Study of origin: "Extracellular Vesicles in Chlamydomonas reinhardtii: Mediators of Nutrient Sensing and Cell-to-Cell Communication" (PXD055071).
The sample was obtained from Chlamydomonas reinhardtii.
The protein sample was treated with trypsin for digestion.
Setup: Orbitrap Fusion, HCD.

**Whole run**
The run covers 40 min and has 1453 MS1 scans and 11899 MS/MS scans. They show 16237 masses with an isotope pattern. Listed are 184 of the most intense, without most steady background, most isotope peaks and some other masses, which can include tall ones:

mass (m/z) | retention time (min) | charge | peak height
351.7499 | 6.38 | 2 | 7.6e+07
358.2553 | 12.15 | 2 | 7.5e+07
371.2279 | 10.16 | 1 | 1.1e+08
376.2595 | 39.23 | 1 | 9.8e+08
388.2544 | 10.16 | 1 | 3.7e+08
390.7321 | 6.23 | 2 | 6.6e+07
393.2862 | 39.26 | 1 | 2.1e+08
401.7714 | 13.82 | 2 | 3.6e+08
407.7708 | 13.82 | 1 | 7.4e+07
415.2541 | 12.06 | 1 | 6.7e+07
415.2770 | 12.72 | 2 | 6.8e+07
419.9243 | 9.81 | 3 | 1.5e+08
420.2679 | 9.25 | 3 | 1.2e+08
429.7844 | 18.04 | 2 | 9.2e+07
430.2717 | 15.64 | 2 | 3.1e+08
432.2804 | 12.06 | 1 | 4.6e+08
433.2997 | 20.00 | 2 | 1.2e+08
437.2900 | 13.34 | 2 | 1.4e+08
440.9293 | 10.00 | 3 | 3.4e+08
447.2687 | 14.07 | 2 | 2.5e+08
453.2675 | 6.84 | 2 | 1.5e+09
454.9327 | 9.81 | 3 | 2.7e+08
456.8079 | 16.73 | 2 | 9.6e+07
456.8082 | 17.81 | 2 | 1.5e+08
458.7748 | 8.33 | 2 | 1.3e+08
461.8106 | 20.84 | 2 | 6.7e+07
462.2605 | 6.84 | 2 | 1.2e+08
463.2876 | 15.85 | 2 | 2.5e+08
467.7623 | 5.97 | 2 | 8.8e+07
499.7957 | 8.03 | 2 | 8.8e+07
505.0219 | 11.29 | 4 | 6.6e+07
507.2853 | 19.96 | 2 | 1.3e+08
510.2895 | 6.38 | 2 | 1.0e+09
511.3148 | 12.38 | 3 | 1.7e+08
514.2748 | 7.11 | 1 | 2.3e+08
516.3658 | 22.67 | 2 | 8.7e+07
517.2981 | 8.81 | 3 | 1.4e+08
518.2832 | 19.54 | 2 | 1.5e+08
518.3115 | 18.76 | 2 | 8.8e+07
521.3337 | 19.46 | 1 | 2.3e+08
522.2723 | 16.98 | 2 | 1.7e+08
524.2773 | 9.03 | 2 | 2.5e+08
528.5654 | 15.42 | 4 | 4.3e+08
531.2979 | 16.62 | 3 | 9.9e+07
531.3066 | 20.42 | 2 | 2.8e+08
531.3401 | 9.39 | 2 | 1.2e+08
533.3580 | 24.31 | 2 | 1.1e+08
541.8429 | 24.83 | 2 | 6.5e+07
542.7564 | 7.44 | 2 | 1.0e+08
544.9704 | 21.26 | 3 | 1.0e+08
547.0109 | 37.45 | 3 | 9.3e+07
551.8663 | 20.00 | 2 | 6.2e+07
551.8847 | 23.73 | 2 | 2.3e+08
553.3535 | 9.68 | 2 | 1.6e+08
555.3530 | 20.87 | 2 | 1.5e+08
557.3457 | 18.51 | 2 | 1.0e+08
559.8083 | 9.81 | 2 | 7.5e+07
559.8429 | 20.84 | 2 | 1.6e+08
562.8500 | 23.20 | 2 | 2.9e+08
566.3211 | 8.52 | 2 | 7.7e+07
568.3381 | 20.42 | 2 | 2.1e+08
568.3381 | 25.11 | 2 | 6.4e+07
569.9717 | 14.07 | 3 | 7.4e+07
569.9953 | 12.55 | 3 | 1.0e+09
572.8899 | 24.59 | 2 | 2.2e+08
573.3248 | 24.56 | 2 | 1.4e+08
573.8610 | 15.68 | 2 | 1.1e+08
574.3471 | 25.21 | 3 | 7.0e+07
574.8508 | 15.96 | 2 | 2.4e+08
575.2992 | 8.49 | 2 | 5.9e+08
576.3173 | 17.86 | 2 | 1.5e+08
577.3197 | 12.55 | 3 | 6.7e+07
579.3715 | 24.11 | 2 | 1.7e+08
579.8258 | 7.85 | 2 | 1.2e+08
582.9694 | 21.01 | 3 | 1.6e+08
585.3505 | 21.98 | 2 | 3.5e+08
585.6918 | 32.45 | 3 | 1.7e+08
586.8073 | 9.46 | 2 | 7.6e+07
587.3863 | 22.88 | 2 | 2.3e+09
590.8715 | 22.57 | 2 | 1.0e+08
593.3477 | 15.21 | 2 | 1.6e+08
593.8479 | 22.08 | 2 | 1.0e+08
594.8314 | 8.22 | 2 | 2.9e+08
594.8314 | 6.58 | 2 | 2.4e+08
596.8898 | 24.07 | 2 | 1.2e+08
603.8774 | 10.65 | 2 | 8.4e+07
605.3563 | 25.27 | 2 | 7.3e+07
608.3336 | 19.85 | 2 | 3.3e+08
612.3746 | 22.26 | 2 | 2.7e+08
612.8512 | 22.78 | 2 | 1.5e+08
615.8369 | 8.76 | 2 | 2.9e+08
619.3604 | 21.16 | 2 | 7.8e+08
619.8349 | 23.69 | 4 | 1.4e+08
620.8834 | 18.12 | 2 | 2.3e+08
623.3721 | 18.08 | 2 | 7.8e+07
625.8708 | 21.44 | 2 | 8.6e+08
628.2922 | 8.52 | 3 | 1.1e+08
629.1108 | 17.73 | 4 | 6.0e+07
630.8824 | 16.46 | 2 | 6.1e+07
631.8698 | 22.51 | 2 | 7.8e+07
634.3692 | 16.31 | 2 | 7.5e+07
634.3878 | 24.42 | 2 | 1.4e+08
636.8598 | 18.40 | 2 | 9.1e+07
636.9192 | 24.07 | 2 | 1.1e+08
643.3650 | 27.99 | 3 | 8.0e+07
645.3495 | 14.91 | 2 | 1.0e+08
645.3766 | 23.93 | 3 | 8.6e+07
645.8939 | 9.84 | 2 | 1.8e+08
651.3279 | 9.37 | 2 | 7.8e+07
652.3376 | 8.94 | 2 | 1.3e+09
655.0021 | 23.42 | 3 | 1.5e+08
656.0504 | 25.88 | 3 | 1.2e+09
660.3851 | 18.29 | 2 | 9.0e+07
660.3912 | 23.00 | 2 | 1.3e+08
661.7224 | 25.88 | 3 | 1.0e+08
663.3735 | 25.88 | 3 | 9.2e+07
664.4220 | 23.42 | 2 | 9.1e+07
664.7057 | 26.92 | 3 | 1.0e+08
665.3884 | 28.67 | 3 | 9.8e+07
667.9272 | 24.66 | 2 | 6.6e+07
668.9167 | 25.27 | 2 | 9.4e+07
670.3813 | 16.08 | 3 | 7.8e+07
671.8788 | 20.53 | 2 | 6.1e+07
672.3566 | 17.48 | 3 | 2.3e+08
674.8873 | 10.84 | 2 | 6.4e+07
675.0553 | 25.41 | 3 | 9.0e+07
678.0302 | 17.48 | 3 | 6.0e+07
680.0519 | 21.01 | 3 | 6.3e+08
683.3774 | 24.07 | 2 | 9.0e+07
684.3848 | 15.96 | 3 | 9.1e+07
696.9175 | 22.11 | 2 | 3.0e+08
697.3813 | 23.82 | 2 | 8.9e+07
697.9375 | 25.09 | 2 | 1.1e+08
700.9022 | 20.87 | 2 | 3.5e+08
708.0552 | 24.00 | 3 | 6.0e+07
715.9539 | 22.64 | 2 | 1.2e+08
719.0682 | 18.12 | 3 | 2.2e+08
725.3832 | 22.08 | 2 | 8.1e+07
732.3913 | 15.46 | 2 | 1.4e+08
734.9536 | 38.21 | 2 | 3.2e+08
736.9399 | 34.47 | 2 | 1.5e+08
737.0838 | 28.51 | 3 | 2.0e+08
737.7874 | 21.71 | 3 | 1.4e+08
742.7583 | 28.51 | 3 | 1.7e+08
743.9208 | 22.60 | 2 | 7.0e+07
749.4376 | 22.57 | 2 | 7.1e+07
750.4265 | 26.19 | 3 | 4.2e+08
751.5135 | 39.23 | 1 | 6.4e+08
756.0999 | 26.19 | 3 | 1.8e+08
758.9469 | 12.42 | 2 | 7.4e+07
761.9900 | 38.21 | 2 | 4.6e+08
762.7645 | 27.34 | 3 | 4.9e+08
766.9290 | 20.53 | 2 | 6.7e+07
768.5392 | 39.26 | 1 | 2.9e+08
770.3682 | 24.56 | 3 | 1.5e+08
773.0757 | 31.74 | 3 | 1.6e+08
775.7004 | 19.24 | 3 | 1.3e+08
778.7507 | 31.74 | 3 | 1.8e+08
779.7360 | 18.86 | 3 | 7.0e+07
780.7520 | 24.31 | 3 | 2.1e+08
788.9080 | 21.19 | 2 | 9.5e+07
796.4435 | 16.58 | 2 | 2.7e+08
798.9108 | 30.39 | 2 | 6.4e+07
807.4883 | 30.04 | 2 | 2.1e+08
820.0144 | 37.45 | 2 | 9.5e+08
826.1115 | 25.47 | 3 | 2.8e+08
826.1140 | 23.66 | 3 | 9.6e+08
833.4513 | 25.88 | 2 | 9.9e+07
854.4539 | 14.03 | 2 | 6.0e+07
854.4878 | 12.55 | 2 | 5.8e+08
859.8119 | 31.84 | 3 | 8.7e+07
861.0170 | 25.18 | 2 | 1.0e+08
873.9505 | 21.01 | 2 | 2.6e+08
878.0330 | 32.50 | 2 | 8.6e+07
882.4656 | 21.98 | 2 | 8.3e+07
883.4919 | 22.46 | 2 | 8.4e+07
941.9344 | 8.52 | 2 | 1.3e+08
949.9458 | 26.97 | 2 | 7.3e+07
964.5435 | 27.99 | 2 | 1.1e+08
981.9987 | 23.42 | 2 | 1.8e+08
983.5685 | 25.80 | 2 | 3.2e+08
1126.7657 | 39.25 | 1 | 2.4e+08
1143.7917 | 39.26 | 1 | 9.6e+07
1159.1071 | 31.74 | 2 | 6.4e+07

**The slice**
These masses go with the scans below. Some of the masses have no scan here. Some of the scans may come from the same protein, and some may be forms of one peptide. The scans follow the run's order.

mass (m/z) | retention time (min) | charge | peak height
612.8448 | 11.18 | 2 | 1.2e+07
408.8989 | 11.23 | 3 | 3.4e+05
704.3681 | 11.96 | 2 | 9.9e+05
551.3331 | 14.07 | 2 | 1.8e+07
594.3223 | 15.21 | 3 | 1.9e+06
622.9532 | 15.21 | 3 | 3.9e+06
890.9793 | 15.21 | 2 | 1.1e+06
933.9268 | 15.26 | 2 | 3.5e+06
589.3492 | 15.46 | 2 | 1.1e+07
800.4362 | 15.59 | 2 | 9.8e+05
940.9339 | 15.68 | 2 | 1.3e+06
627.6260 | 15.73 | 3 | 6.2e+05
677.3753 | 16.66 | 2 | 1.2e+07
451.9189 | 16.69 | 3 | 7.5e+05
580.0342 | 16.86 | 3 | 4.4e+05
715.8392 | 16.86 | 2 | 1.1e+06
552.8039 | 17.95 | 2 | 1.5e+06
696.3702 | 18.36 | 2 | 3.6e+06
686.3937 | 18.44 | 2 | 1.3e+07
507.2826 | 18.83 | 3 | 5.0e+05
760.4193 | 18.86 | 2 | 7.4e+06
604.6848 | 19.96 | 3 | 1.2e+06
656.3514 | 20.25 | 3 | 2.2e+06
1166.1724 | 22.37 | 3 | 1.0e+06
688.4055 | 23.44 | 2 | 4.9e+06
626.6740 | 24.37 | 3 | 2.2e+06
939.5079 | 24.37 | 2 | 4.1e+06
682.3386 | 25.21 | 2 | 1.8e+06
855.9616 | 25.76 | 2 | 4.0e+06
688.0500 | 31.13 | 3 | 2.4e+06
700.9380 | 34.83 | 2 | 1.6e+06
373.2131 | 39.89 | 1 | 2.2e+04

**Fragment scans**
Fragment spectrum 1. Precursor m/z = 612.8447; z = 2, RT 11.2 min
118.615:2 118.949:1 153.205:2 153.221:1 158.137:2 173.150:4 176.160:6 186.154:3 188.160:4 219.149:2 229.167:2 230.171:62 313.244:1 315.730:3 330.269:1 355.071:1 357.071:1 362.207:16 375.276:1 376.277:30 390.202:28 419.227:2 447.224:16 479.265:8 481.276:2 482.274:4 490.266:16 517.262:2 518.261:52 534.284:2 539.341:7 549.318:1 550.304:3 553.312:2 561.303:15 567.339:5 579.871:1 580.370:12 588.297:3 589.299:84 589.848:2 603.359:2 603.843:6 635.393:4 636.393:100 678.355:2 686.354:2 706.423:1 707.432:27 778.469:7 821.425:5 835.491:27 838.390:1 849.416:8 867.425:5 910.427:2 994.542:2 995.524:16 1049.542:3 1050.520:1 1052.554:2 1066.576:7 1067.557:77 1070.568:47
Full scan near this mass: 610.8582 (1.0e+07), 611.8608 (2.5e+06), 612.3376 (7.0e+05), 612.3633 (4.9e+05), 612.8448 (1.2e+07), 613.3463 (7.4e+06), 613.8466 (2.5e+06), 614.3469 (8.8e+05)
Leading candidate: [TMT6plex]-C[Carbamidomethyl]GAAPYK[TMT6plex]
Estimated confidence: confident, 99%
From: Pherophorin domain-containing protein (CHLRE_07g330750v5, A0A2K3DJV6)
Ion assignments: 230.171 cleaved tag | 362.207 a1 | 376.277 y1 | 390.202 b1 | 419.227 a2 | 447.224 b2 | 490.266 a3 | 518.261 b3 | 539.341 y2 | 561.303 a4 | 589.299 b4 | 603.843 prec-H2O^2 | 636.393 y3 | 686.354 b5 | 707.432 y4 | 778.469 y5 | 821.425 a6 | 835.491 y6 | 849.416 b6

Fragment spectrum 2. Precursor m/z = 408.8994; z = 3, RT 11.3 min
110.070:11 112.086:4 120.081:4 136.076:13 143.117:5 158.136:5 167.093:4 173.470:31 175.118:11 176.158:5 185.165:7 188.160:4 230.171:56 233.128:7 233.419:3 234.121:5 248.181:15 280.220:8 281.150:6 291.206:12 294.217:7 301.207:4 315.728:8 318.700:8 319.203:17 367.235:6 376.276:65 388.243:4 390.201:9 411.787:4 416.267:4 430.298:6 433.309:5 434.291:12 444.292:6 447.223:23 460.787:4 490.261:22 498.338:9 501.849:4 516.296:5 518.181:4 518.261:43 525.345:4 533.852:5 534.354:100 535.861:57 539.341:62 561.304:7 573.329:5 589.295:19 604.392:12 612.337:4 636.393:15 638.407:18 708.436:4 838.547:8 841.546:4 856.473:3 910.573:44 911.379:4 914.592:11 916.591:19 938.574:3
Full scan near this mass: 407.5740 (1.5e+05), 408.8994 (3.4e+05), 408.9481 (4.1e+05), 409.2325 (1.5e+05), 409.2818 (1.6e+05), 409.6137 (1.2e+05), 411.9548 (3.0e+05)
Same neutral mass as scan 1, at another charge and at about the same time. The peaks in common include that scan's b1, b2, b3, b4, y1, y2 and y3.
Leading candidate: [TMT6plex]-C[Carbamidomethyl]GAAPYK[TMT6plex]
Estimated confidence: confident, 98%
From: Pherophorin domain-containing protein (CHLRE_07g330750v5, A0A2K3DJV6)
Ion assignments: 136.076 imm(Y) | 230.171 cleaved tag | 318.700 y3^2 | 376.276 y1 | 390.201 b1 | 447.223 b2 | 490.261 a3 | 518.261 b3 | 539.341 y2 | 561.304 a4 | 589.295 b4 | 636.393 y3

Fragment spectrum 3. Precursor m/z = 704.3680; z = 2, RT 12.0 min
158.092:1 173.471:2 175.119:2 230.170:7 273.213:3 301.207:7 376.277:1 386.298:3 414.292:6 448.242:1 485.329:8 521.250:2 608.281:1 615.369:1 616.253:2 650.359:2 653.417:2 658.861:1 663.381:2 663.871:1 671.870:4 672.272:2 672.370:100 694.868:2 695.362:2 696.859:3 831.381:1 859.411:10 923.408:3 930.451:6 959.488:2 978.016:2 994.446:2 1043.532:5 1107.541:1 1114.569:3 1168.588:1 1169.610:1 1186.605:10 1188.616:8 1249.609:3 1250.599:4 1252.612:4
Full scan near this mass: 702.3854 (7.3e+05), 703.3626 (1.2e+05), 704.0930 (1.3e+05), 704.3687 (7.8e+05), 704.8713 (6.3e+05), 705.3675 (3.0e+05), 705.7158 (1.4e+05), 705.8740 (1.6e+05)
Leading candidate: [TMT6plex]-AIAPAM[Oxidation]SSMAGR
Estimated confidence: confident, 98%
From: Pherophorin-C2 protein (Q3HTK5)
Ion assignments: 158.092 y1-NH3 | 175.119 y1 | 230.170 cleaved tag | 273.213 a1 | 301.207 b1 | 386.298 a2 | 414.292 b2 | 485.329 b3 | 521.250 y5 | 608.281 y6 | 653.417 b5 | 672.370 prec-CH4SO^2 | 695.362 prec-H2O^2 | 859.411 y9-CH4SO | 923.408 y9 | 930.451 y10-CH4SO | 994.446 y10 | 1043.532 y11-CH4SO

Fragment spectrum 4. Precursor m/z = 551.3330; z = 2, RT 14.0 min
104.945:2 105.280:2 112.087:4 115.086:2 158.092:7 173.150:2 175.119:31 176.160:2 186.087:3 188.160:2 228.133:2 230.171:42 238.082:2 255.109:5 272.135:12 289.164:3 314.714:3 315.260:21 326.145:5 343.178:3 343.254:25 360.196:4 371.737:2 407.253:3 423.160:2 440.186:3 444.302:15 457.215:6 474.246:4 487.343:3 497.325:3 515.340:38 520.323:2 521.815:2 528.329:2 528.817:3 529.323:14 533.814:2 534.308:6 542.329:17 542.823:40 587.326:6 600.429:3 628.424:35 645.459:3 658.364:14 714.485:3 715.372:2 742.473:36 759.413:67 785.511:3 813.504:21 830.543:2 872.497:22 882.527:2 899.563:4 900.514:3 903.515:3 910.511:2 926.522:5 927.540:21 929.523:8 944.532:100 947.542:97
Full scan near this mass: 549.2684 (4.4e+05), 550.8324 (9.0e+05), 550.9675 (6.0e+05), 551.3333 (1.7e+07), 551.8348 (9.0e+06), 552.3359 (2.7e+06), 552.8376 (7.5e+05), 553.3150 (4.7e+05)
Leading candidate: [TMT6plex]-ITALNANR
Estimated confidence: confident, 99%
From: Pherophorin domain-containing protein (CHLRE_07g330750v5, A0A2K3DJV6)
Ion assignments: 112.087 imm(R-NH3) | 158.092 y1-NH3 | 175.119 y1 | 186.087 internal-NA | 228.133 internal-LN | 230.171 cleaved tag | 272.135 y2-NH3 | 289.164 y2 | 315.260 a1 | 343.254 b1 | 360.196 y3 | 444.302 b2 | 457.215 y4-NH3 | 474.246 y4 | 487.343 a3 | 497.325 b3-H2O | 515.340 b3 | 542.329 prec-H2O^2 | 542.823 prec-NH3^2 | 587.326 y5 | 600.429 a4 | 628.424 b4 | 658.364 y6 | 742.473 b5 | 759.413 y7 | 785.511 a6 | 813.504 b6 | 927.540 b7

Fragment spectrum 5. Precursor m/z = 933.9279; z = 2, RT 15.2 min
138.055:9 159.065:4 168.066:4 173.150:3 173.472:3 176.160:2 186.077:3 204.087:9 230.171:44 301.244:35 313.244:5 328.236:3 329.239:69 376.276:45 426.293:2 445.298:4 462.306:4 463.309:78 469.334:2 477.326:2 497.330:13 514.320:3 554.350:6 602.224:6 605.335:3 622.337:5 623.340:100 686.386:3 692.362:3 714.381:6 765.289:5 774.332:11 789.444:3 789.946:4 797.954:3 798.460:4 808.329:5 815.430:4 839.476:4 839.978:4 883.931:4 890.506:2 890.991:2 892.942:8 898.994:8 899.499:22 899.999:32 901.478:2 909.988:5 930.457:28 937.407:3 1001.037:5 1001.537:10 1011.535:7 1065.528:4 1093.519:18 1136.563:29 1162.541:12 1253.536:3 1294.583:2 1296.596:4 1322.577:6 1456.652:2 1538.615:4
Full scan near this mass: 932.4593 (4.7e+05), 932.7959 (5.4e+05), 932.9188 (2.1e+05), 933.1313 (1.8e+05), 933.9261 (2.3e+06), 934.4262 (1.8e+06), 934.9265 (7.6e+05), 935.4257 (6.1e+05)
Leading candidate: [TMT6plex]-VPAGC[Carbamidomethyl]TDYC[Carbamidomethyl]C[Trioxidation]SK[TMT6plex]
Estimated confidence: probable, 90%
From: Pherophorin-C2 protein (Q3HTK5)
Ion assignments: 230.171 cleaved tag | 301.244 a1 | 329.239 b1 | 376.276 y1 | 426.293 b2 | 445.298 y2-H2O | 463.309 y2 | 469.334 a3 | 497.330 b3 | 554.350 b4 | 602.224 internal-PAGC[Carbamidomethyl]TD | 686.386 a5 | 714.381 b5 | 774.332 y4 | 815.430 b6 | 930.457 b7 | 1065.528 a8 | 1093.519 b8 | 1538.615 y11

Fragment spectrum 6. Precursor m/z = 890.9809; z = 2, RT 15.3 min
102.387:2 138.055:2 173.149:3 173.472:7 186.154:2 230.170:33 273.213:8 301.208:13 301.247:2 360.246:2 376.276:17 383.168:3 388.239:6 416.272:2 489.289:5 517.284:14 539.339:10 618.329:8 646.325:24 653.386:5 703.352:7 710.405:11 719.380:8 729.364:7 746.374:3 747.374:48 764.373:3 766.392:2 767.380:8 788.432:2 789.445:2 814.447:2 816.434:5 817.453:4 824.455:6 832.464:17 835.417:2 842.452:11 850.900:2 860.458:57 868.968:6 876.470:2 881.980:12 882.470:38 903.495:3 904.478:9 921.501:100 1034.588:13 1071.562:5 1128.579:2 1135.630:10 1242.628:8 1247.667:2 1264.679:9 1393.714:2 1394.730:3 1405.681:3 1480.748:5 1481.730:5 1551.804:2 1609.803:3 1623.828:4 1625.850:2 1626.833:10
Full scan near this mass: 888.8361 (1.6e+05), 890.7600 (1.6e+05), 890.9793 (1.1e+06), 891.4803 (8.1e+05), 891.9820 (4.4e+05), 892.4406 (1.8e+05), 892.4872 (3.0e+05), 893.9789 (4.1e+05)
Leading candidate: [TMT6plex]-ASEETLPNGNYK[TMT6plex]
Estimated confidence: confident, 99%
From: Pherophorin domain-containing protein (CHLRE_07g330750v5, A0A2K3DJV6)
Ion assignments: 230.170 cleaved tag | 273.213 a1 | 301.208 b1 | 360.246 a2 | 376.276 y1 | 383.168 internal-PNGN | 388.239 b2 | 489.289 a3 | 517.284 b3 | 539.339 y2 | 618.329 a4 | 646.325 b4 | 653.386 y3 | 710.405 y4 | 719.380 a5 | 729.364 b5-H2O | 747.374 b5 | 824.455 y5 | 832.464 a6 | 842.452 b6-H2O | 860.458 b6 | 881.980 prec-H2O^2 | 882.470 prec-NH3^2 | 904.478 y6-NH3 | 921.501 y6 | 1034.588 y7 | 1071.562 b8 | 1128.579 b9 | 1135.630 y8 | 1242.628 b10 | 1264.679 y9 | 1393.714 y10 | 1394.730 y10 isotope | 1405.681 b11 | 1480.748 y11

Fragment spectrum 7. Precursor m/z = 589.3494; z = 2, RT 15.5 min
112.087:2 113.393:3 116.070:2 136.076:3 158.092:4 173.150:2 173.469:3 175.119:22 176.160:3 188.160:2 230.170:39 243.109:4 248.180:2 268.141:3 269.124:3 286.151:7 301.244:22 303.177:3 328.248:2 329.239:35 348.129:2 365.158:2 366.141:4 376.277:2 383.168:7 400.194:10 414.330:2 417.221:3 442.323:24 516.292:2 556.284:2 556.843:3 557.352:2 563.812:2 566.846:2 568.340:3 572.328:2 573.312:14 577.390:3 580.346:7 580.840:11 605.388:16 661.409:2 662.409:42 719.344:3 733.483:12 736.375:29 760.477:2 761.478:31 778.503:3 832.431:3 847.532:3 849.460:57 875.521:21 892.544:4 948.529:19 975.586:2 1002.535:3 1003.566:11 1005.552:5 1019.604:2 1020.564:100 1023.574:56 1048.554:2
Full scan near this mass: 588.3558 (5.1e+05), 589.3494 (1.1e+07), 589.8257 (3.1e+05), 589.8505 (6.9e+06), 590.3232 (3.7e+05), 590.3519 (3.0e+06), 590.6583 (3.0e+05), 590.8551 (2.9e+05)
Leading candidate: [TMT6plex]-VLYGVNQR
Estimated confidence: confident, 99%
From: ATP synthase gamma chain, chloroplastic (ATPC, P12113)
Ion assignments: 112.087 imm(R-NH3) | 136.076 imm(Y) | 158.092 y1-NH3 | 175.119 y1 | 230.170 cleaved tag | 243.109 internal-NQ | 286.151 y2-NH3 | 301.244 a1 | 303.177 y2 | 329.239 b1 | 400.194 y3-NH3 | 414.330 a2 | 417.221 y3 | 442.323 b2 | 516.292 y4 | 556.284 y5-NH3 | 573.312 y5 | 577.390 a3 | 580.346 prec-H2O^2 | 580.840 prec-NH3^2 | 605.388 b3 | 662.409 b4 | 719.344 y6-NH3 | 733.483 a5 | 736.375 y6 | 761.478 b5 | 832.431 y7-NH3 | 849.460 y7 | 875.521 b6

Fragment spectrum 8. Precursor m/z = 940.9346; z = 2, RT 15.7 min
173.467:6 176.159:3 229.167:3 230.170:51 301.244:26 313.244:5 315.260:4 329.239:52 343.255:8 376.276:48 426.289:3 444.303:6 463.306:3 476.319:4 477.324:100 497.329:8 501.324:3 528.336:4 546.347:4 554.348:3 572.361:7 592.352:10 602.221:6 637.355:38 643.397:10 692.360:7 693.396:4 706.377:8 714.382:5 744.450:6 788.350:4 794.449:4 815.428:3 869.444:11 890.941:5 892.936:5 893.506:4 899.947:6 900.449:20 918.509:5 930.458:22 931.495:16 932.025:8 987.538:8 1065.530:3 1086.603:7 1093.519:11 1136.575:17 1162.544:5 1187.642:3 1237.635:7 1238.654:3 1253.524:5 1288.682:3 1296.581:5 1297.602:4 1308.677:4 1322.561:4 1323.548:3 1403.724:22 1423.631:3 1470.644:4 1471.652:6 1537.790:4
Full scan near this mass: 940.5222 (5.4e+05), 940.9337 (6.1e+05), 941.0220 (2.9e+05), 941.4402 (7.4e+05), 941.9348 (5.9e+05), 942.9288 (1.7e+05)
Leading candidate: [TMT6plex]-VPAGC[Carbamidomethyl]TDYC[Trioxidation]C[Carbamidomethyl]TK[TMT6plex]
Estimated confidence: probable, 90%
From: a variant or close relative of Pherophorin-C2 protein (Q3HTK5)
Ion assignments: 230.170 cleaved tag | 301.244 a1 | 329.239 b1 | 376.276 y1 | 426.289 b2 | 477.324 y2 | 497.329 b3 | 554.348 b4 | 602.221 internal-PAGC[Carbamidomethyl]TD | 637.355 y3 | 714.382 b5 | 788.350 y4 | 815.428 b6 | 930.458 b7 | 1065.530 a8 | 1093.519 b8

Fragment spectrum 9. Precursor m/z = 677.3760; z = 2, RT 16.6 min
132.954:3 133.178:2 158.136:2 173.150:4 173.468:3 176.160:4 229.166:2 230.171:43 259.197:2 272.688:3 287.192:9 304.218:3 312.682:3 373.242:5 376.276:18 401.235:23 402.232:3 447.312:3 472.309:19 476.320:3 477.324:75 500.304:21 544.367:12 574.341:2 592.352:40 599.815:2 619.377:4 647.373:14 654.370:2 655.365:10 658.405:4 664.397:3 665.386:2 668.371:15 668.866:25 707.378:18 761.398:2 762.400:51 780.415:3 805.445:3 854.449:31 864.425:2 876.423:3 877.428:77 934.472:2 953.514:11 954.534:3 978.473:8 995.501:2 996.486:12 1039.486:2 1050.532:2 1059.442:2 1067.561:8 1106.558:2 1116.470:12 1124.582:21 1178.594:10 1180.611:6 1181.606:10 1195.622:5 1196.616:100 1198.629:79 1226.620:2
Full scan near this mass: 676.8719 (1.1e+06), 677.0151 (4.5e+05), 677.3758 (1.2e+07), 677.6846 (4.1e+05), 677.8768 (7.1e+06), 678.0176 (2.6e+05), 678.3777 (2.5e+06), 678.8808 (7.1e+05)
Leading candidate: [TMT6plex]-GNVFDDTK[TMT6plex]
Estimated confidence: confident, 99%
From: Pherophorin-C2 protein (Q3HTK5)
Ion assignments: 230.171 cleaved tag | 259.197 a1 | 287.192 b1 | 373.242 a2 | 376.276 y1 | 401.235 b2 | 472.309 a3 | 477.324 y2 | 500.304 b3 | 574.341 y3-H2O | 592.352 y3 | 619.377 a4 | 647.373 b4 | 668.371 prec-H2O^2 | 668.866 prec-NH3^2 | 707.378 y4 | 762.400 b5 | 854.449 y5 | 877.428 b6 | 953.514 y6 | 978.473 b7 | 1050.532 y7-NH3 | 1067.561 y7

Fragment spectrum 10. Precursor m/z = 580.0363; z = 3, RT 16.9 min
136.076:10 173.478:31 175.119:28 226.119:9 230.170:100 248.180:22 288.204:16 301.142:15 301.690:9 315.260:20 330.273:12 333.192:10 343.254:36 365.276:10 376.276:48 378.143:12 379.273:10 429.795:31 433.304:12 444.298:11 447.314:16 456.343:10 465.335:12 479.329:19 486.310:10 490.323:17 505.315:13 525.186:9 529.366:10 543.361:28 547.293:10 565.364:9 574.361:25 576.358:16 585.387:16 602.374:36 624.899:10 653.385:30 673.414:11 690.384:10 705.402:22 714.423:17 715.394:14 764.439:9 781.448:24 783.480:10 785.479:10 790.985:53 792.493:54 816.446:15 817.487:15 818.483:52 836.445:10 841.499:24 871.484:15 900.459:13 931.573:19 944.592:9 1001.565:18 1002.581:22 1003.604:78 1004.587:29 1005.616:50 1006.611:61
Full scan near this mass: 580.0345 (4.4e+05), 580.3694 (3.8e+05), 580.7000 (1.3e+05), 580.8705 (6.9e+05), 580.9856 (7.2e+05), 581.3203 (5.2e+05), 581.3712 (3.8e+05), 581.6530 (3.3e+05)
Leading candidate: [TMT6plex]-K[TMT6plex]GLTVQYNK[TMT6plex]
Estimated confidence: probable, 90%
From: ATP synthase gamma chain, chloroplastic (ATPC, P12113)
Ion assignments: 136.076 imm(Y) | 230.170 cleaved tag | 376.276 y1 | 379.273 b3^2 | 429.795 b4^2 | 479.329 b5^2 | 490.323 y2 | 543.361 b6^2 | 574.361 prec-NH3^3 | 624.899 b7^2 | 653.385 y3 | 673.414 b8-NH3^2 | 781.448 y4

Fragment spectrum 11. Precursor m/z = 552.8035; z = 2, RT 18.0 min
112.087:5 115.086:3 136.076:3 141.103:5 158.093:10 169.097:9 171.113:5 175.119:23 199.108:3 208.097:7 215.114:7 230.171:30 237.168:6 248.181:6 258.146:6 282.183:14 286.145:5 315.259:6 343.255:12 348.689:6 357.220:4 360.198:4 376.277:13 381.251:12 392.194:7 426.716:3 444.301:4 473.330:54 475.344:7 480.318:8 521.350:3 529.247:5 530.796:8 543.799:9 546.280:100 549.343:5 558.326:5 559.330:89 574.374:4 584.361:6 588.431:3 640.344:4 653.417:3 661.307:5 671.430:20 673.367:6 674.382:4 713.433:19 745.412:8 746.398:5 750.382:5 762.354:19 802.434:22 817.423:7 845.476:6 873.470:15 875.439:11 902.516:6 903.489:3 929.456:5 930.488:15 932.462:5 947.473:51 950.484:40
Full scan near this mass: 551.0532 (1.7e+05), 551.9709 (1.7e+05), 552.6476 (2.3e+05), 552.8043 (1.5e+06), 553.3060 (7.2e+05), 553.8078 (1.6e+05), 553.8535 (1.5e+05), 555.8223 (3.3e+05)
Leading candidate: [TMT6plex]-LTDWGAGR
Estimated confidence: confident, 99%
From: Pherophorin domain-containing protein (CHLRE_16g654600v5, A0A2K3CT33)
Ion assignments: 112.087 imm(R-NH3) | 158.093 y1-NH3 | 175.119 y1 | 215.114 y2-NH3 | 230.171 cleaved tag | 315.259 a1 | 343.255 b1 | 360.198 y4 | 444.301 b2 | 543.799 prec-H2O^2 | 546.280 y5 | 559.330 b3 | 661.307 y6 | 745.412 b4 | 762.354 y7 | 802.434 b5 | 845.476 a6 | 873.470 b6 | 930.488 b7

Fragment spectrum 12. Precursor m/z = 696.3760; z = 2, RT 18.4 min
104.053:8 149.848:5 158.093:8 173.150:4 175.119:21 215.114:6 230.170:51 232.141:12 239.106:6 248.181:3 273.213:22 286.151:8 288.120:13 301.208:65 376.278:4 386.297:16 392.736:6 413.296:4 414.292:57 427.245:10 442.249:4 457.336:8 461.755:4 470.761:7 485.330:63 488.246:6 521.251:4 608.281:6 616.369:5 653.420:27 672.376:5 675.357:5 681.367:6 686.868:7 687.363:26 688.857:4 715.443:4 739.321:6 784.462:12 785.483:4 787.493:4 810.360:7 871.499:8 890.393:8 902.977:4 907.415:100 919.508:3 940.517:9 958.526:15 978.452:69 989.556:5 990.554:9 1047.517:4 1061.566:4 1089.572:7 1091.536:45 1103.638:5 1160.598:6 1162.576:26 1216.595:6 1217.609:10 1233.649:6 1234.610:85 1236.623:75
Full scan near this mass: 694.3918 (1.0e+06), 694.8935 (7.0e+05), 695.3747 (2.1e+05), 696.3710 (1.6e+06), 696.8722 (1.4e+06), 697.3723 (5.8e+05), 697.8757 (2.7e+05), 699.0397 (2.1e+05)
Compared with scan 3, this peptide measures about 15.98 Da lighter. Shared peaks include scan 3's b1, b2, b3, b5, y1, y5 and y6. Shifted by that mass: that scan's y9 to 907.415, y10 to 978.452.
Leading candidate: [TMT6plex]-AIAPAMSSMAGR
Estimated confidence: probable, 90%
From: Pherophorin-C2 protein (Q3HTK5)
Ion assignments: 104.053 imm(M) | 158.093 y1-NH3 | 175.119 y1 | 215.114 y2-NH3 | 230.170 cleaved tag | 232.141 y2 | 273.213 a1 | 286.151 y3-NH3 | 301.208 b1 | 386.297 a2 | 414.292 b2 | 457.336 a3 | 485.330 b3 | 521.251 y5 | 608.281 y6 | 653.420 b5 | 687.363 prec-H2O^2 | 739.321 y7 | 784.462 b6 | 810.360 y8 | 871.499 b7 | 890.393 y9-NH3 | 907.415 y9 | 940.517 b8-H2O | 958.526 b8 | 978.452 y10 | 1061.566 a9 | 1089.572 b9 | 1091.536 y11 | 1160.598 b10

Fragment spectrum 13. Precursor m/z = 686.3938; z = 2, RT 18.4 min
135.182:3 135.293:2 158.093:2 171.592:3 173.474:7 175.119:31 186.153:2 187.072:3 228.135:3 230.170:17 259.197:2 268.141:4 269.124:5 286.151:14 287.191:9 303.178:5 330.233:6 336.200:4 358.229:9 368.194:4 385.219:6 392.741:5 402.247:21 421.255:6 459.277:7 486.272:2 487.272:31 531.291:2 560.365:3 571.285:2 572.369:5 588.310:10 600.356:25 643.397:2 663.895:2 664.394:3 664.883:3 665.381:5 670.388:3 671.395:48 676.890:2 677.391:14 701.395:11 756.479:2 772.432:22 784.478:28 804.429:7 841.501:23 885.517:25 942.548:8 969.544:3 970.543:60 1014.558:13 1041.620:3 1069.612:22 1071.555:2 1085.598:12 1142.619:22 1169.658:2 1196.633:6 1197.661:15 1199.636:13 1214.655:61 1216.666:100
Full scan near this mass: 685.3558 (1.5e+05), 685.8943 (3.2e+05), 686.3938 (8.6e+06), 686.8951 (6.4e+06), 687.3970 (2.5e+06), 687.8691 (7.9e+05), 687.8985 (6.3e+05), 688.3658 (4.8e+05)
Leading candidate: [TMT6plex]-GAEIALGEVQR
Estimated confidence: confident, 99%
From: Calcium-dependent protein kinase (CHLRE_19g750597v5, A0A2K3CND8)
Ion assignments: 158.093 y1-NH3 | 175.119 y1 | 187.072 internal-GE | 228.135 internal-VQ | 230.170 cleaved tag | 259.197 a1 | 286.151 y2-NH3 | 287.191 b1 | 303.178 y2 | 330.233 a2 | 358.229 b2 | 385.219 y3-NH3 | 402.247 y3 | 459.277 a3 | 487.272 b3 | 531.291 y4 | 571.285 y5-NH3 | 588.310 y5 | 600.356 b4 | 643.397 a5 | 671.395 b5 | 677.391 prec-H2O^2 | 701.395 y6 | 756.479 a6 | 772.432 y7 | 784.478 b6 | 841.501 b7 | 885.517 y8 | 942.548 a8 | 970.543 b8 | 1014.558 y9 | 1041.620 a9 | 1069.612 b9 | 1085.598 y10 | 1197.661 b10

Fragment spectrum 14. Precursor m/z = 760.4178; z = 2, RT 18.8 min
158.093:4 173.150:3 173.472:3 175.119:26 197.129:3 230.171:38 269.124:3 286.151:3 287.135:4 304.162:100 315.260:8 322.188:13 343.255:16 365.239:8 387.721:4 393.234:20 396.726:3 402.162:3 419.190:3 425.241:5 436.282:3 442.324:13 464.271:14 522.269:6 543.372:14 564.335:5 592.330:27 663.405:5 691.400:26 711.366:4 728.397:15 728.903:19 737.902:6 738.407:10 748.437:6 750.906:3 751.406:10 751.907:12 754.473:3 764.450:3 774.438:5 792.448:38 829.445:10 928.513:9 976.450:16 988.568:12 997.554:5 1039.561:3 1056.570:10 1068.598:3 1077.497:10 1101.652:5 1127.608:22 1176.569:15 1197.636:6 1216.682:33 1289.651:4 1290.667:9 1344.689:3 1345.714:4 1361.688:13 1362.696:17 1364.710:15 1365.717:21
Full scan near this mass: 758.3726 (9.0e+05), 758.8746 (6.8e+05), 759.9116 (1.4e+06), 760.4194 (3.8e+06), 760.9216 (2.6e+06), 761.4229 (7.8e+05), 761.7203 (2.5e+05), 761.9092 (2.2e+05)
Leading candidate: [TMT6plex]-YAQVTPVIDER
Estimated confidence: confident, 99%
From: formate C-acetyltransferase (pfl, Q1RS83)
Ion assignments: 158.093 y1-NH3 | 175.119 y1 | 197.129 internal-PV | 230.171 cleaved tag | 286.151 y2-H2O | 287.135 y2-NH3 | 304.162 y2 | 365.239 a1 | 393.234 b1 | 402.162 y3-NH3 | 419.190 y3 | 425.241 internal-PVID | 464.271 b2 | 564.335 a3 | 592.330 b3 | 663.405 a4 | 691.400 b4 | 711.366 y6-NH3 | 728.397 y6 | 751.907 prec-NH3^2 | 764.450 a5 | 774.438 b5-H2O | 792.448 b5 | 829.445 y7 | 928.513 y8 | 988.568 b7 | 1056.570 y9 | 1101.652 b8 | 1127.608 y10 | 1216.682 b9 | 1345.714 b10

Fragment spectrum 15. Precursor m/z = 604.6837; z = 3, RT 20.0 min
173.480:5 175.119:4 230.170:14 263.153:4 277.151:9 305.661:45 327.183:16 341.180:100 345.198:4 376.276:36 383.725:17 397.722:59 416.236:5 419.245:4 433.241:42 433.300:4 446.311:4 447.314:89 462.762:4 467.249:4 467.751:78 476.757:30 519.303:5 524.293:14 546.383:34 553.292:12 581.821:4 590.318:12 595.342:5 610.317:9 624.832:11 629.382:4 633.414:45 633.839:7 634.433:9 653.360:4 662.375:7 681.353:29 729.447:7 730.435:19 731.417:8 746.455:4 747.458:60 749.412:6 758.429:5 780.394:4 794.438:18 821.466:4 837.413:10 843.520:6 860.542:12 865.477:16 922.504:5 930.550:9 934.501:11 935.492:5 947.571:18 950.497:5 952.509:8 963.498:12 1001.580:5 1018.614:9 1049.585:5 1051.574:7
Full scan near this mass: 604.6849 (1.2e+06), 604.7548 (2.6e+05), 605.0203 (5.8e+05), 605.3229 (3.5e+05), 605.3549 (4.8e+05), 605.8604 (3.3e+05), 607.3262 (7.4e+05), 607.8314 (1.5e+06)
Leading candidate: [TMT6plex]-DAHGALASLNSVAK[TMT6plex]
Estimated confidence: confident, 99%
From: formate C-acetyltransferase (pfl, Q1RS83)
Ion assignments: 230.170 cleaved tag | 277.151 b3^2 | 305.661 b4^2 | 341.180 b5^2 | 345.198 b1 | 376.276 y1 | 397.722 b6^2 | 416.236 b2 | 433.241 b7^2 | 447.314 y2 | 467.751 b8-H2O^2 | 476.757 b8^2 | 524.293 b9-H2O^2 | 546.383 y3 | 553.292 b3 | 590.318 b10^2 | 610.317 b4 | 624.832 b11-H2O^2 | 633.414 y4 | 633.839 b11^2 | 653.360 a5 | 681.353 b5 | 729.447 y5-H2O | 730.435 y5-NH3 | 747.458 y5 | 794.438 b6 | 843.520 y6-NH3 | 860.542 y6 | 865.477 b7 | 930.550 y7-NH3 | 934.501 b8-H2O | 947.571 y7 | 952.509 b8 | 1001.580 y8-NH3 | 1018.614 y8

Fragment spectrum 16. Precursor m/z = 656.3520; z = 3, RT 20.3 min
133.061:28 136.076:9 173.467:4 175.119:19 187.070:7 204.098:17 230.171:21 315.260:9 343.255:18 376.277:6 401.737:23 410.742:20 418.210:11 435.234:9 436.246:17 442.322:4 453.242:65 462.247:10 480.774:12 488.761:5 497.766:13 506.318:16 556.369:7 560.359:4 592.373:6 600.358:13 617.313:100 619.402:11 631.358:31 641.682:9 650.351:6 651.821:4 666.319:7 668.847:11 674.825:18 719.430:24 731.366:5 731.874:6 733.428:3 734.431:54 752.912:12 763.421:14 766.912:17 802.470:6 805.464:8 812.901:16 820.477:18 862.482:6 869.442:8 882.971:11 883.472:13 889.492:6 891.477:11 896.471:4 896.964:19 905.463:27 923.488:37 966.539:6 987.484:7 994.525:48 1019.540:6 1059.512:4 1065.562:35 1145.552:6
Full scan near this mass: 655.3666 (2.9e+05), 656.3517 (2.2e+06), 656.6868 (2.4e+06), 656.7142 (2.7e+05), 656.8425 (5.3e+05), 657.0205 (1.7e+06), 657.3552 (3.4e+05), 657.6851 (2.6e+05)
Leading candidate: [TMT6plex]-IYLN[Deamidated]AGTGC[Carbamidomethyl]RPVPYR
Estimated confidence: confident, 99%
From: Pherophorin domain-containing protein (CHLRE_07g330750v5, A0A2K3DJV6)
Ion assignments: 136.076 imm(Y) | 175.119 y1 | 187.070 internal-N[Deamidated]A | 230.171 cleaved tag | 315.260 a1 | 343.255 b1 | 418.210 y3-NH3 | 435.234 y3 | 506.318 b2 | 617.313 y11^2 | 619.402 b3 | 631.358 y5 | 650.351 prec-H2O^3 | 666.319 y12-NH3^2 | 668.847 b10^2 | 674.825 y12^2 | 731.366 y13^2 | 731.874 y13^2 isotope | 734.431 b4 | 766.912 b12^2 | 805.464 b5 | 812.901 y14^2 | 862.482 b6 | 896.964 b14^2 | 987.484 y8-NH3 | 1145.552 y10-NH3

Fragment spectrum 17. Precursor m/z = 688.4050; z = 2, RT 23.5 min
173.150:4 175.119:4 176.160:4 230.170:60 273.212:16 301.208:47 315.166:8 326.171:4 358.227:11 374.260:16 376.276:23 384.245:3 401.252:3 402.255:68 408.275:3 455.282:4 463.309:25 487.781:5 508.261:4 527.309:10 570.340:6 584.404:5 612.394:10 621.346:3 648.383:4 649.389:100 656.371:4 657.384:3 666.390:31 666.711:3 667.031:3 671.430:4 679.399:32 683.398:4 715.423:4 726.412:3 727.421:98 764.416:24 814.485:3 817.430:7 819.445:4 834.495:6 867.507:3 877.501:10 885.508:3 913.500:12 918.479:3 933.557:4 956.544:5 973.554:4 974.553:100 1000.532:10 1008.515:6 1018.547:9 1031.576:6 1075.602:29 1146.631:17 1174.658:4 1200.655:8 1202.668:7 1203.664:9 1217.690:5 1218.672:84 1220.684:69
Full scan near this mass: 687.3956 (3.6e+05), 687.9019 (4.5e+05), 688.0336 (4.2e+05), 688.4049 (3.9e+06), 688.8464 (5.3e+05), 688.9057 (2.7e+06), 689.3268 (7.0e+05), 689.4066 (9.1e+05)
Leading candidate: [TMT6plex]-ATPLN[Deamidated]WSK[TMT6plex]
Estimated confidence: confident, 99%
From: Pherophorin-C2 protein (Q3HTK5)
Ion assignments: 230.170 cleaved tag | 273.212 a1 | 301.208 b1 | 326.171 internal-PLN[Deamidated] | 374.260 a2 | 376.276 y1 | 384.245 b2-H2O | 402.255 b2 | 463.309 y2 | 487.781 y6^2 | 612.394 b4 | 649.389 y3 | 679.399 prec-H2O^2 | 727.421 b5 | 764.416 y4 | 877.501 y5 | 885.508 a6 | 913.500 b6 | 956.544 y6-H2O | 974.553 y6 | 1000.532 b7 | 1075.602 y7

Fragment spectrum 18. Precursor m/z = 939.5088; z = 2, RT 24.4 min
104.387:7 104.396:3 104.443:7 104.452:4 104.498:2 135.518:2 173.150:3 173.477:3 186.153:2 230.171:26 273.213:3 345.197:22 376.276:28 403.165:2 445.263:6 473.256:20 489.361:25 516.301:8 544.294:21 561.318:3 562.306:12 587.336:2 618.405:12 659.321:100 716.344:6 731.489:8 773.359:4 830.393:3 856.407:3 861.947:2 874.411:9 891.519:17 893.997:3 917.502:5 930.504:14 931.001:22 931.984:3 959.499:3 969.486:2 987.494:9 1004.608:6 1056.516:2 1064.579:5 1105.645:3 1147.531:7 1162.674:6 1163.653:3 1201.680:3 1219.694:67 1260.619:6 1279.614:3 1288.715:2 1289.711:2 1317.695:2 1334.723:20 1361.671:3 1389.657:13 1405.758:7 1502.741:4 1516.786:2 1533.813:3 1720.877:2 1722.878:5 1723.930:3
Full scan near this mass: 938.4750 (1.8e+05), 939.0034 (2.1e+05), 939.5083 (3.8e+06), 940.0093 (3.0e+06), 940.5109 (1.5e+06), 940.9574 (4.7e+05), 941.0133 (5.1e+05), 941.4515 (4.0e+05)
Leading candidate: [TMT6plex]-DQAN[Deamidated]GGTIC[Carbamidomethyl]LELK[TMT6plex]
Estimated confidence: confident, 99%
From: a variant or close relative of Pherophorin-C2 protein (Q3HTK5)
Ion assignments: 230.171 cleaved tag | 345.197 b1 | 376.276 y1 | 403.165 internal-C[Carbamidomethyl]LE | 445.263 a2 | 473.256 b2 | 489.361 y2 | 516.301 a3 | 544.294 b3 | 618.405 y3 | 659.321 b4 | 716.344 b5 | 731.489 y4 | 773.359 b6 | 856.407 b7-H2O | 874.411 b7 | 891.519 y5 | 930.504 prec-H2O^2 | 931.001 prec-NH3^2 | 959.499 a8 | 969.486 b8-H2O | 987.494 b8 | 1004.608 y6 | 1105.645 y7 | 1147.531 b9 | 1162.674 y8 | 1201.680 y9-H2O | 1219.694 y9 | 1260.619 b10 | 1317.695 y10-NH3 | 1334.723 y10 | 1389.657 b11 | 1405.758 y11 | 1502.741 b12 | 1516.786 y12-NH3 | 1533.813 y12

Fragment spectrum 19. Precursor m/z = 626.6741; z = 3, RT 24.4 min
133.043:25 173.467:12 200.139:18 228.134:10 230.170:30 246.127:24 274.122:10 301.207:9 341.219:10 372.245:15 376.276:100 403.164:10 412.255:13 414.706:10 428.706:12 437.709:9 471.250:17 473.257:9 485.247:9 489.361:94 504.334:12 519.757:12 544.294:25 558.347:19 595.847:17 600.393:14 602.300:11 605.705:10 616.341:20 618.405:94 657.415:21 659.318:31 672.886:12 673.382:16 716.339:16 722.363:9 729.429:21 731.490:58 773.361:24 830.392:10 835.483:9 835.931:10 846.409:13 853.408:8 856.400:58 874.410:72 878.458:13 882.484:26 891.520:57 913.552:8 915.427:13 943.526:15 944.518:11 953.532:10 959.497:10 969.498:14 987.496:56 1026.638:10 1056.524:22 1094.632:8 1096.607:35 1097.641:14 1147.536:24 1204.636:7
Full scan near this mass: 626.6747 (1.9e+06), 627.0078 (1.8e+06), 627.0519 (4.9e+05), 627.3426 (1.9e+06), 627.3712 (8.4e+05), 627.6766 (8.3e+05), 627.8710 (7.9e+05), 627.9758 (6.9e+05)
The same neutral mass as scan 18, at another charge and at about the same time. Shared peaks include scan 18's b7, b8, b9, y1, y2, y3, y4 and y5.
Leading candidate: [TMT6plex]-DQAN[Deamidated]GGTIC[Carbamidomethyl]LELK[TMT6plex]
Estimated confidence: confident, 99%
From: a variant or close relative of Pherophorin-C2 protein (Q3HTK5)
Ion assignments: 133.043 imm(C(cam)) | 230.170 cleaved tag | 246.127 internal-IC[Carbamidomethyl]-CO | 274.122 internal-IC[Carbamidomethyl] | 376.276 y1 | 403.164 internal-C[Carbamidomethyl]LE | 473.257 b2 | 489.361 y2 | 544.294 b3 | 600.393 y3-H2O | 618.405 y3 | 659.318 b4 | 716.339 b5 | 731.490 y4 | 773.361 b6 | 856.400 b7-H2O | 874.410 b7 | 891.520 y5 | 959.497 a8 | 969.498 b8-H2O | 987.496 b8 | 1147.536 b9

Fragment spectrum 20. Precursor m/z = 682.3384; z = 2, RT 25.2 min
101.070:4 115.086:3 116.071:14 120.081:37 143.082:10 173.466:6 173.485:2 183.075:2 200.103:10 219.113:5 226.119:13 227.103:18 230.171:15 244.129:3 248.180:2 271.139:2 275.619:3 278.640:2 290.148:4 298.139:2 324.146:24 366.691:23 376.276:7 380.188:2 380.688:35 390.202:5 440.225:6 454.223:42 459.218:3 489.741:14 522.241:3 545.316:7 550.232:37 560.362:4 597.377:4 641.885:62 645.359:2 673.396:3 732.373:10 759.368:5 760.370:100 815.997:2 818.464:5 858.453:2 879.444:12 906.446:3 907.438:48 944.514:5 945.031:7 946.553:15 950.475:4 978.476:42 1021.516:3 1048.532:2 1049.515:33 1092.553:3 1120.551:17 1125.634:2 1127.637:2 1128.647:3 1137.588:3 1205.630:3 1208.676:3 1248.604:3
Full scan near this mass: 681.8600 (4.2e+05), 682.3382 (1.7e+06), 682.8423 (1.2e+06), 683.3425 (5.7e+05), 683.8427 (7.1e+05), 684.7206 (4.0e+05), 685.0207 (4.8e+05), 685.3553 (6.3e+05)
Leading candidate: [TMT6plex]-C[Carbamidomethyl]C[Carbamidomethyl]PLFAAAQP
Estimated confidence: confident, 99%
From: Pherophorin-C2 protein (Q3HTK5)
Ion assignments: 101.070 imm(Q) | 115.086 internal-AA-CO | 116.071 y1 | 120.081 imm(F) | 143.082 internal-AA | 200.103 internal-AQ | 219.113 internal-FA | 226.119 y2-H2O | 227.103 y2-NH3 | 230.171 cleaved tag | 244.129 y2 | 271.139 internal-AAQ | 290.148 internal-FAA | 298.139 y3-NH3 | 390.202 b1 | 522.241 a2 | 550.232 b2 | 732.373 a4 | 760.370 b4 | 879.444 a5 | 907.438 b5 | 950.475 a6 | 978.476 b6 | 1021.516 a7 | 1049.515 b7 | 1092.553 a8 | 1120.551 b8 | 1248.604 b9

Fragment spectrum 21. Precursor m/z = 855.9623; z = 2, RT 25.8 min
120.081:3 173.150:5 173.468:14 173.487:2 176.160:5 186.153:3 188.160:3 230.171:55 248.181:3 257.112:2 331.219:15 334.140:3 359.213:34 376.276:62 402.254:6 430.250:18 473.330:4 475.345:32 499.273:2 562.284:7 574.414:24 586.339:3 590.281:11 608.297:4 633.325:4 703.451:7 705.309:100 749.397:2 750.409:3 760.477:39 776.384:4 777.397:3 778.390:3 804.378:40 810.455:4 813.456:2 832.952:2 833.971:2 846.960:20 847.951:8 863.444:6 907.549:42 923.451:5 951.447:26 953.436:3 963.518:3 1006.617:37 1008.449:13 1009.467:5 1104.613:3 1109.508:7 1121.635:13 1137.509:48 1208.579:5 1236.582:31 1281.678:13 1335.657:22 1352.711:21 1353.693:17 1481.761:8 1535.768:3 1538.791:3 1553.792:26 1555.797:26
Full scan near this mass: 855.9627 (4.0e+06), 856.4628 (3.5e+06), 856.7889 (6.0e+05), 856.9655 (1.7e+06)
Leading candidate: [TMT6plex]-EAC[Carbamidomethyl]DVFGEVVK[TMT6plex]
Estimated confidence: confident, 99%
From: Pherophorin-C2 protein (Q3HTK5)
Ion assignments: 120.081 imm(F) | 230.171 cleaved tag | 331.219 a1 | 334.140 internal-FGE | 359.213 b1 | 376.276 y1 | 402.254 a2 | 430.250 b2 | 475.345 y2 | 562.284 a3 | 574.414 y3 | 590.281 b3 | 703.451 y4 | 705.309 b4 | 760.477 y5 | 776.384 a5 | 804.378 b5 | 846.960 prec-H2O^2 | 907.549 y6 | 923.451 a6 | 951.447 b6 | 1006.617 y7 | 1104.613 y8-NH3 | 1121.635 y8 | 1137.509 b8 | 1208.579 a9 | 1236.582 b9 | 1281.678 y9 | 1335.657 b10 | 1352.711 y10

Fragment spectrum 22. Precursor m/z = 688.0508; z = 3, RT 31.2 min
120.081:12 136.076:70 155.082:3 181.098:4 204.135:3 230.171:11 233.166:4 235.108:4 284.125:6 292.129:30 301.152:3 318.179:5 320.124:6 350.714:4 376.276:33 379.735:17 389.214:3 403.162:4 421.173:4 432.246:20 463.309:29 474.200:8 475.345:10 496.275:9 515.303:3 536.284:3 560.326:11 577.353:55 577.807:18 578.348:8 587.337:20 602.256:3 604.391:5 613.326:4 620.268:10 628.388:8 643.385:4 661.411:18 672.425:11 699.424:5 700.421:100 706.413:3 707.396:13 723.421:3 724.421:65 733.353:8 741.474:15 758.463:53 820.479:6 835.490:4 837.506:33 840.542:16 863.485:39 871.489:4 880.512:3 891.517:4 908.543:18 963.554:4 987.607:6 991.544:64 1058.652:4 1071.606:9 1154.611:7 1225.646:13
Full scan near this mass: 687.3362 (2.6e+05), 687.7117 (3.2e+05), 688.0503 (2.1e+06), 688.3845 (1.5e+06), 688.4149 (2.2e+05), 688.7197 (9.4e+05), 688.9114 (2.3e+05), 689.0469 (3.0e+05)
Leading candidate: [TMT6plex]-VGGSGLYQYALFNSK[TMT6plex]
Estimated confidence: confident, 99%
From: Pherophorin domain-containing protein (CHLRE_07g330750v5, A0A2K3DJV6)
Ion assignments: 120.081 imm(F) | 136.076 imm(Y) | 230.171 cleaved tag | 235.108 internal-YA | 292.129 internal-YQ | 376.276 y1 | 463.309 y2 | 560.326 y3-NH3 | 577.353 y3 | 587.337 b5 | 672.425 a6 | 700.421 b6 | 706.413 y4-H2O | 707.396 y4-NH3 | 724.421 y4 | 820.479 y5-NH3 | 835.490 a7 | 837.506 y5 | 863.485 b7 | 891.517 y6-NH3 | 908.543 y6 | 963.554 a8 | 991.544 b8 | 1071.606 y7 | 1154.611 b9 | 1225.646 b10

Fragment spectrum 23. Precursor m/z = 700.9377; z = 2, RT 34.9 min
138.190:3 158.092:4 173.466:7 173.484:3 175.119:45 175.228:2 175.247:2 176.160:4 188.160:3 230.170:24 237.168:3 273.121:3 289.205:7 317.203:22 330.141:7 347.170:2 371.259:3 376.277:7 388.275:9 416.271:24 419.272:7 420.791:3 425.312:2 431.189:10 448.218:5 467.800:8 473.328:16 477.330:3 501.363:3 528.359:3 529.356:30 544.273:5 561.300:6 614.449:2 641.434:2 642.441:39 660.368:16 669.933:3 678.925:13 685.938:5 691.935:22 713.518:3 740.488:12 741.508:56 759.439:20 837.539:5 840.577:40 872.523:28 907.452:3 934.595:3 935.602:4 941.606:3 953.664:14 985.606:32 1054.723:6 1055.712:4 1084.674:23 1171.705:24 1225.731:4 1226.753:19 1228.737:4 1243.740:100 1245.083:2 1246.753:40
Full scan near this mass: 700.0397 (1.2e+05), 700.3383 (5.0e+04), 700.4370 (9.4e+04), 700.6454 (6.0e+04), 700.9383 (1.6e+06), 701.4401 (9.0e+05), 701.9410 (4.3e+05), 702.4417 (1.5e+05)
Leading candidate: [TMT6plex]-SVLLVVLTGDR
Estimated confidence: confident, 99%
From: ATP synthase gamma chain, chloroplastic (ATPC, P12113)
Ion assignments: 158.092 y1-NH3 | 175.119 y1 | 230.170 cleaved tag | 273.121 y2-NH3 | 289.205 a1 | 317.203 b1 | 330.141 y3-NH3 | 347.170 y3 | 388.275 a2 | 416.271 b2 | 425.312 internal-VLLV | 431.189 y4-NH3 | 448.218 y4 | 501.363 a3 | 529.356 b3 | 544.273 y5-NH3 | 561.300 y5 | 614.449 a4 | 642.441 b4 | 660.368 y6 | 691.935 prec-H2O^2 | 713.518 a5 | 741.508 b5 | 759.439 y7 | 840.577 b6 | 872.523 y8 | 953.664 b7 | 985.606 y9 | 1084.674 y10 | 1226.753 b10

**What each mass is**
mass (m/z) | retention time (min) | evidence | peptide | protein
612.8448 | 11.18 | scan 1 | [TMT6plex]-C[Carbamidomethyl]GAAPYK[TMT6plex] | Pherophorin domain-containing protein (A0A2K3DJV6)
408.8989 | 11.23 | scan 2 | [TMT6plex]-C[Carbamidomethyl]GAAPYK[TMT6plex] | Pherophorin domain-containing protein (A0A2K3DJV6)
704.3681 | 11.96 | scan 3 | [TMT6plex]-AIAPAM[Oxidation]SSMAGR | Pherophorin-C2 protein (Q3HTK5)
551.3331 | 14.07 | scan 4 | [TMT6plex]-ITALNANR | Pherophorin domain-containing protein (A0A2K3DJV6)
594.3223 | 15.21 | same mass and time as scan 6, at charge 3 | [TMT6plex]-ASEETLPNGNYK[TMT6plex] | Pherophorin domain-containing protein (A0A2K3DJV6)
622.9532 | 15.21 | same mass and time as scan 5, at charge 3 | [TMT6plex]-VPAGC[Carbamidomethyl]TDYC[Carbamidomethyl]C[Trioxidation]SK[TMT6plex] | Pherophorin-C2 protein (Q3HTK5)
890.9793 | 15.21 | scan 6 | [TMT6plex]-ASEETLPNGNYK[TMT6plex] | Pherophorin domain-containing protein (A0A2K3DJV6)
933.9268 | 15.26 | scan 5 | [TMT6plex]-VPAGC[Carbamidomethyl]TDYC[Carbamidomethyl]C[Trioxidation]SK[TMT6plex] | Pherophorin-C2 protein (Q3HTK5)
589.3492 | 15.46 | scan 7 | [TMT6plex]-VLYGVNQR | ATPC
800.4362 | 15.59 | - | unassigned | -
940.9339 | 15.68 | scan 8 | [TMT6plex]-VPAGC[Carbamidomethyl]TDYC[Trioxidation]C[Carbamidomethyl]TK[TMT6plex] | a variant or close relative of Pherophorin-C2 protein (Q3HTK5)
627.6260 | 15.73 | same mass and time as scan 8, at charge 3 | [TMT6plex]-VPAGC[Carbamidomethyl]TDYC[Trioxidation]C[Carbamidomethyl]TK[TMT6plex] | a variant or close relative of Pherophorin-C2 protein (Q3HTK5)
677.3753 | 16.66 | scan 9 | [TMT6plex]-GNVFDDTK[TMT6plex] | Pherophorin-C2 protein (Q3HTK5)
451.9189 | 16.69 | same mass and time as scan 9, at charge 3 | [TMT6plex]-GNVFDDTK[TMT6plex] | Pherophorin-C2 protein (Q3HTK5)
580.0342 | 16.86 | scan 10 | [TMT6plex]-K[TMT6plex]GLTVQYNK[TMT6plex] | ATPC
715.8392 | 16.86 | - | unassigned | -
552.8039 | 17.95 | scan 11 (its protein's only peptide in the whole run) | [TMT6plex]-LTDWGAGR | Pherophorin domain-containing protein (A0A2K3CT33) (rests on one peptide)
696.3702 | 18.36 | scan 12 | [TMT6plex]-AIAPAMSSMAGR | Pherophorin-C2 protein (Q3HTK5)
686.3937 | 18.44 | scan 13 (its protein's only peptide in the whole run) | [TMT6plex]-GAEIALGEVQR | Calcium-dependent protein kinase (A0A2K3CND8) (rests on one peptide)
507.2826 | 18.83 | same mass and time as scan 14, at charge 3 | [TMT6plex]-YAQVTPVIDER | pfl
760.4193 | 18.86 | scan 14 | [TMT6plex]-YAQVTPVIDER | pfl
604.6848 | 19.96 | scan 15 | [TMT6plex]-DAHGALASLNSVAK[TMT6plex] | pfl
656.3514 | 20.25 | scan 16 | [TMT6plex]-IYLN[Deamidated]AGTGC[Carbamidomethyl]RPVPYR | Pherophorin domain-containing protein (A0A2K3DJV6)
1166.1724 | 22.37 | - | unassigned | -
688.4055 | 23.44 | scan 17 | [TMT6plex]-ATPLN[Deamidated]WSK[TMT6plex] | Pherophorin-C2 protein (Q3HTK5)
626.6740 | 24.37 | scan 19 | [TMT6plex]-DQAN[Deamidated]GGTIC[Carbamidomethyl]LELK[TMT6plex] | a variant or close relative of Pherophorin-C2 protein (Q3HTK5)
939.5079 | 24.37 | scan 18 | [TMT6plex]-DQAN[Deamidated]GGTIC[Carbamidomethyl]LELK[TMT6plex] | a variant or close relative of Pherophorin-C2 protein (Q3HTK5)
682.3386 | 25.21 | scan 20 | [TMT6plex]-C[Carbamidomethyl]C[Carbamidomethyl]PLFAAAQP | Pherophorin-C2 protein (Q3HTK5)
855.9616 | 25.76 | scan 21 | [TMT6plex]-EAC[Carbamidomethyl]DVFGEVVK[TMT6plex] | Pherophorin-C2 protein (Q3HTK5)
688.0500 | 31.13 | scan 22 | [TMT6plex]-VGGSGLYQYALFNSK[TMT6plex] | Pherophorin domain-containing protein (A0A2K3DJV6)
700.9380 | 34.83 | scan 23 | [TMT6plex]-SVLLVVLTGDR | ATPC
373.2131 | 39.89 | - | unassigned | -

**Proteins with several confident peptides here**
- Scans 1, 2, 4, 6, 16 and 22: 5 peptides of Pherophorin domain-containing protein (CHLRE_07g330750v5, A0A2K3DJV6). These scans cover residues 60-66, 70-81, 147-154, 182-196 and 476-490 of its 950 residues.
- Scans 3, 5, 8, 9, 12, 17, 18, 19, 20 and 21: 8 peptides of Pherophorin-C2 protein (Q3HTK5) or of its close relatives.
- Scans 7, 10 and 23: 3 peptides of ATP synthase gamma chain, chloroplastic (ATPC, P12113). These scans cover residues 85-92, 110-120 and 328-336 of its 358 residues.
- Scans 14 and 15: 2 peptides of formate C-acetyltransferase (pfl, Q1RS83). These scans cover residues 638-648 and 737-750 of its 852 residues.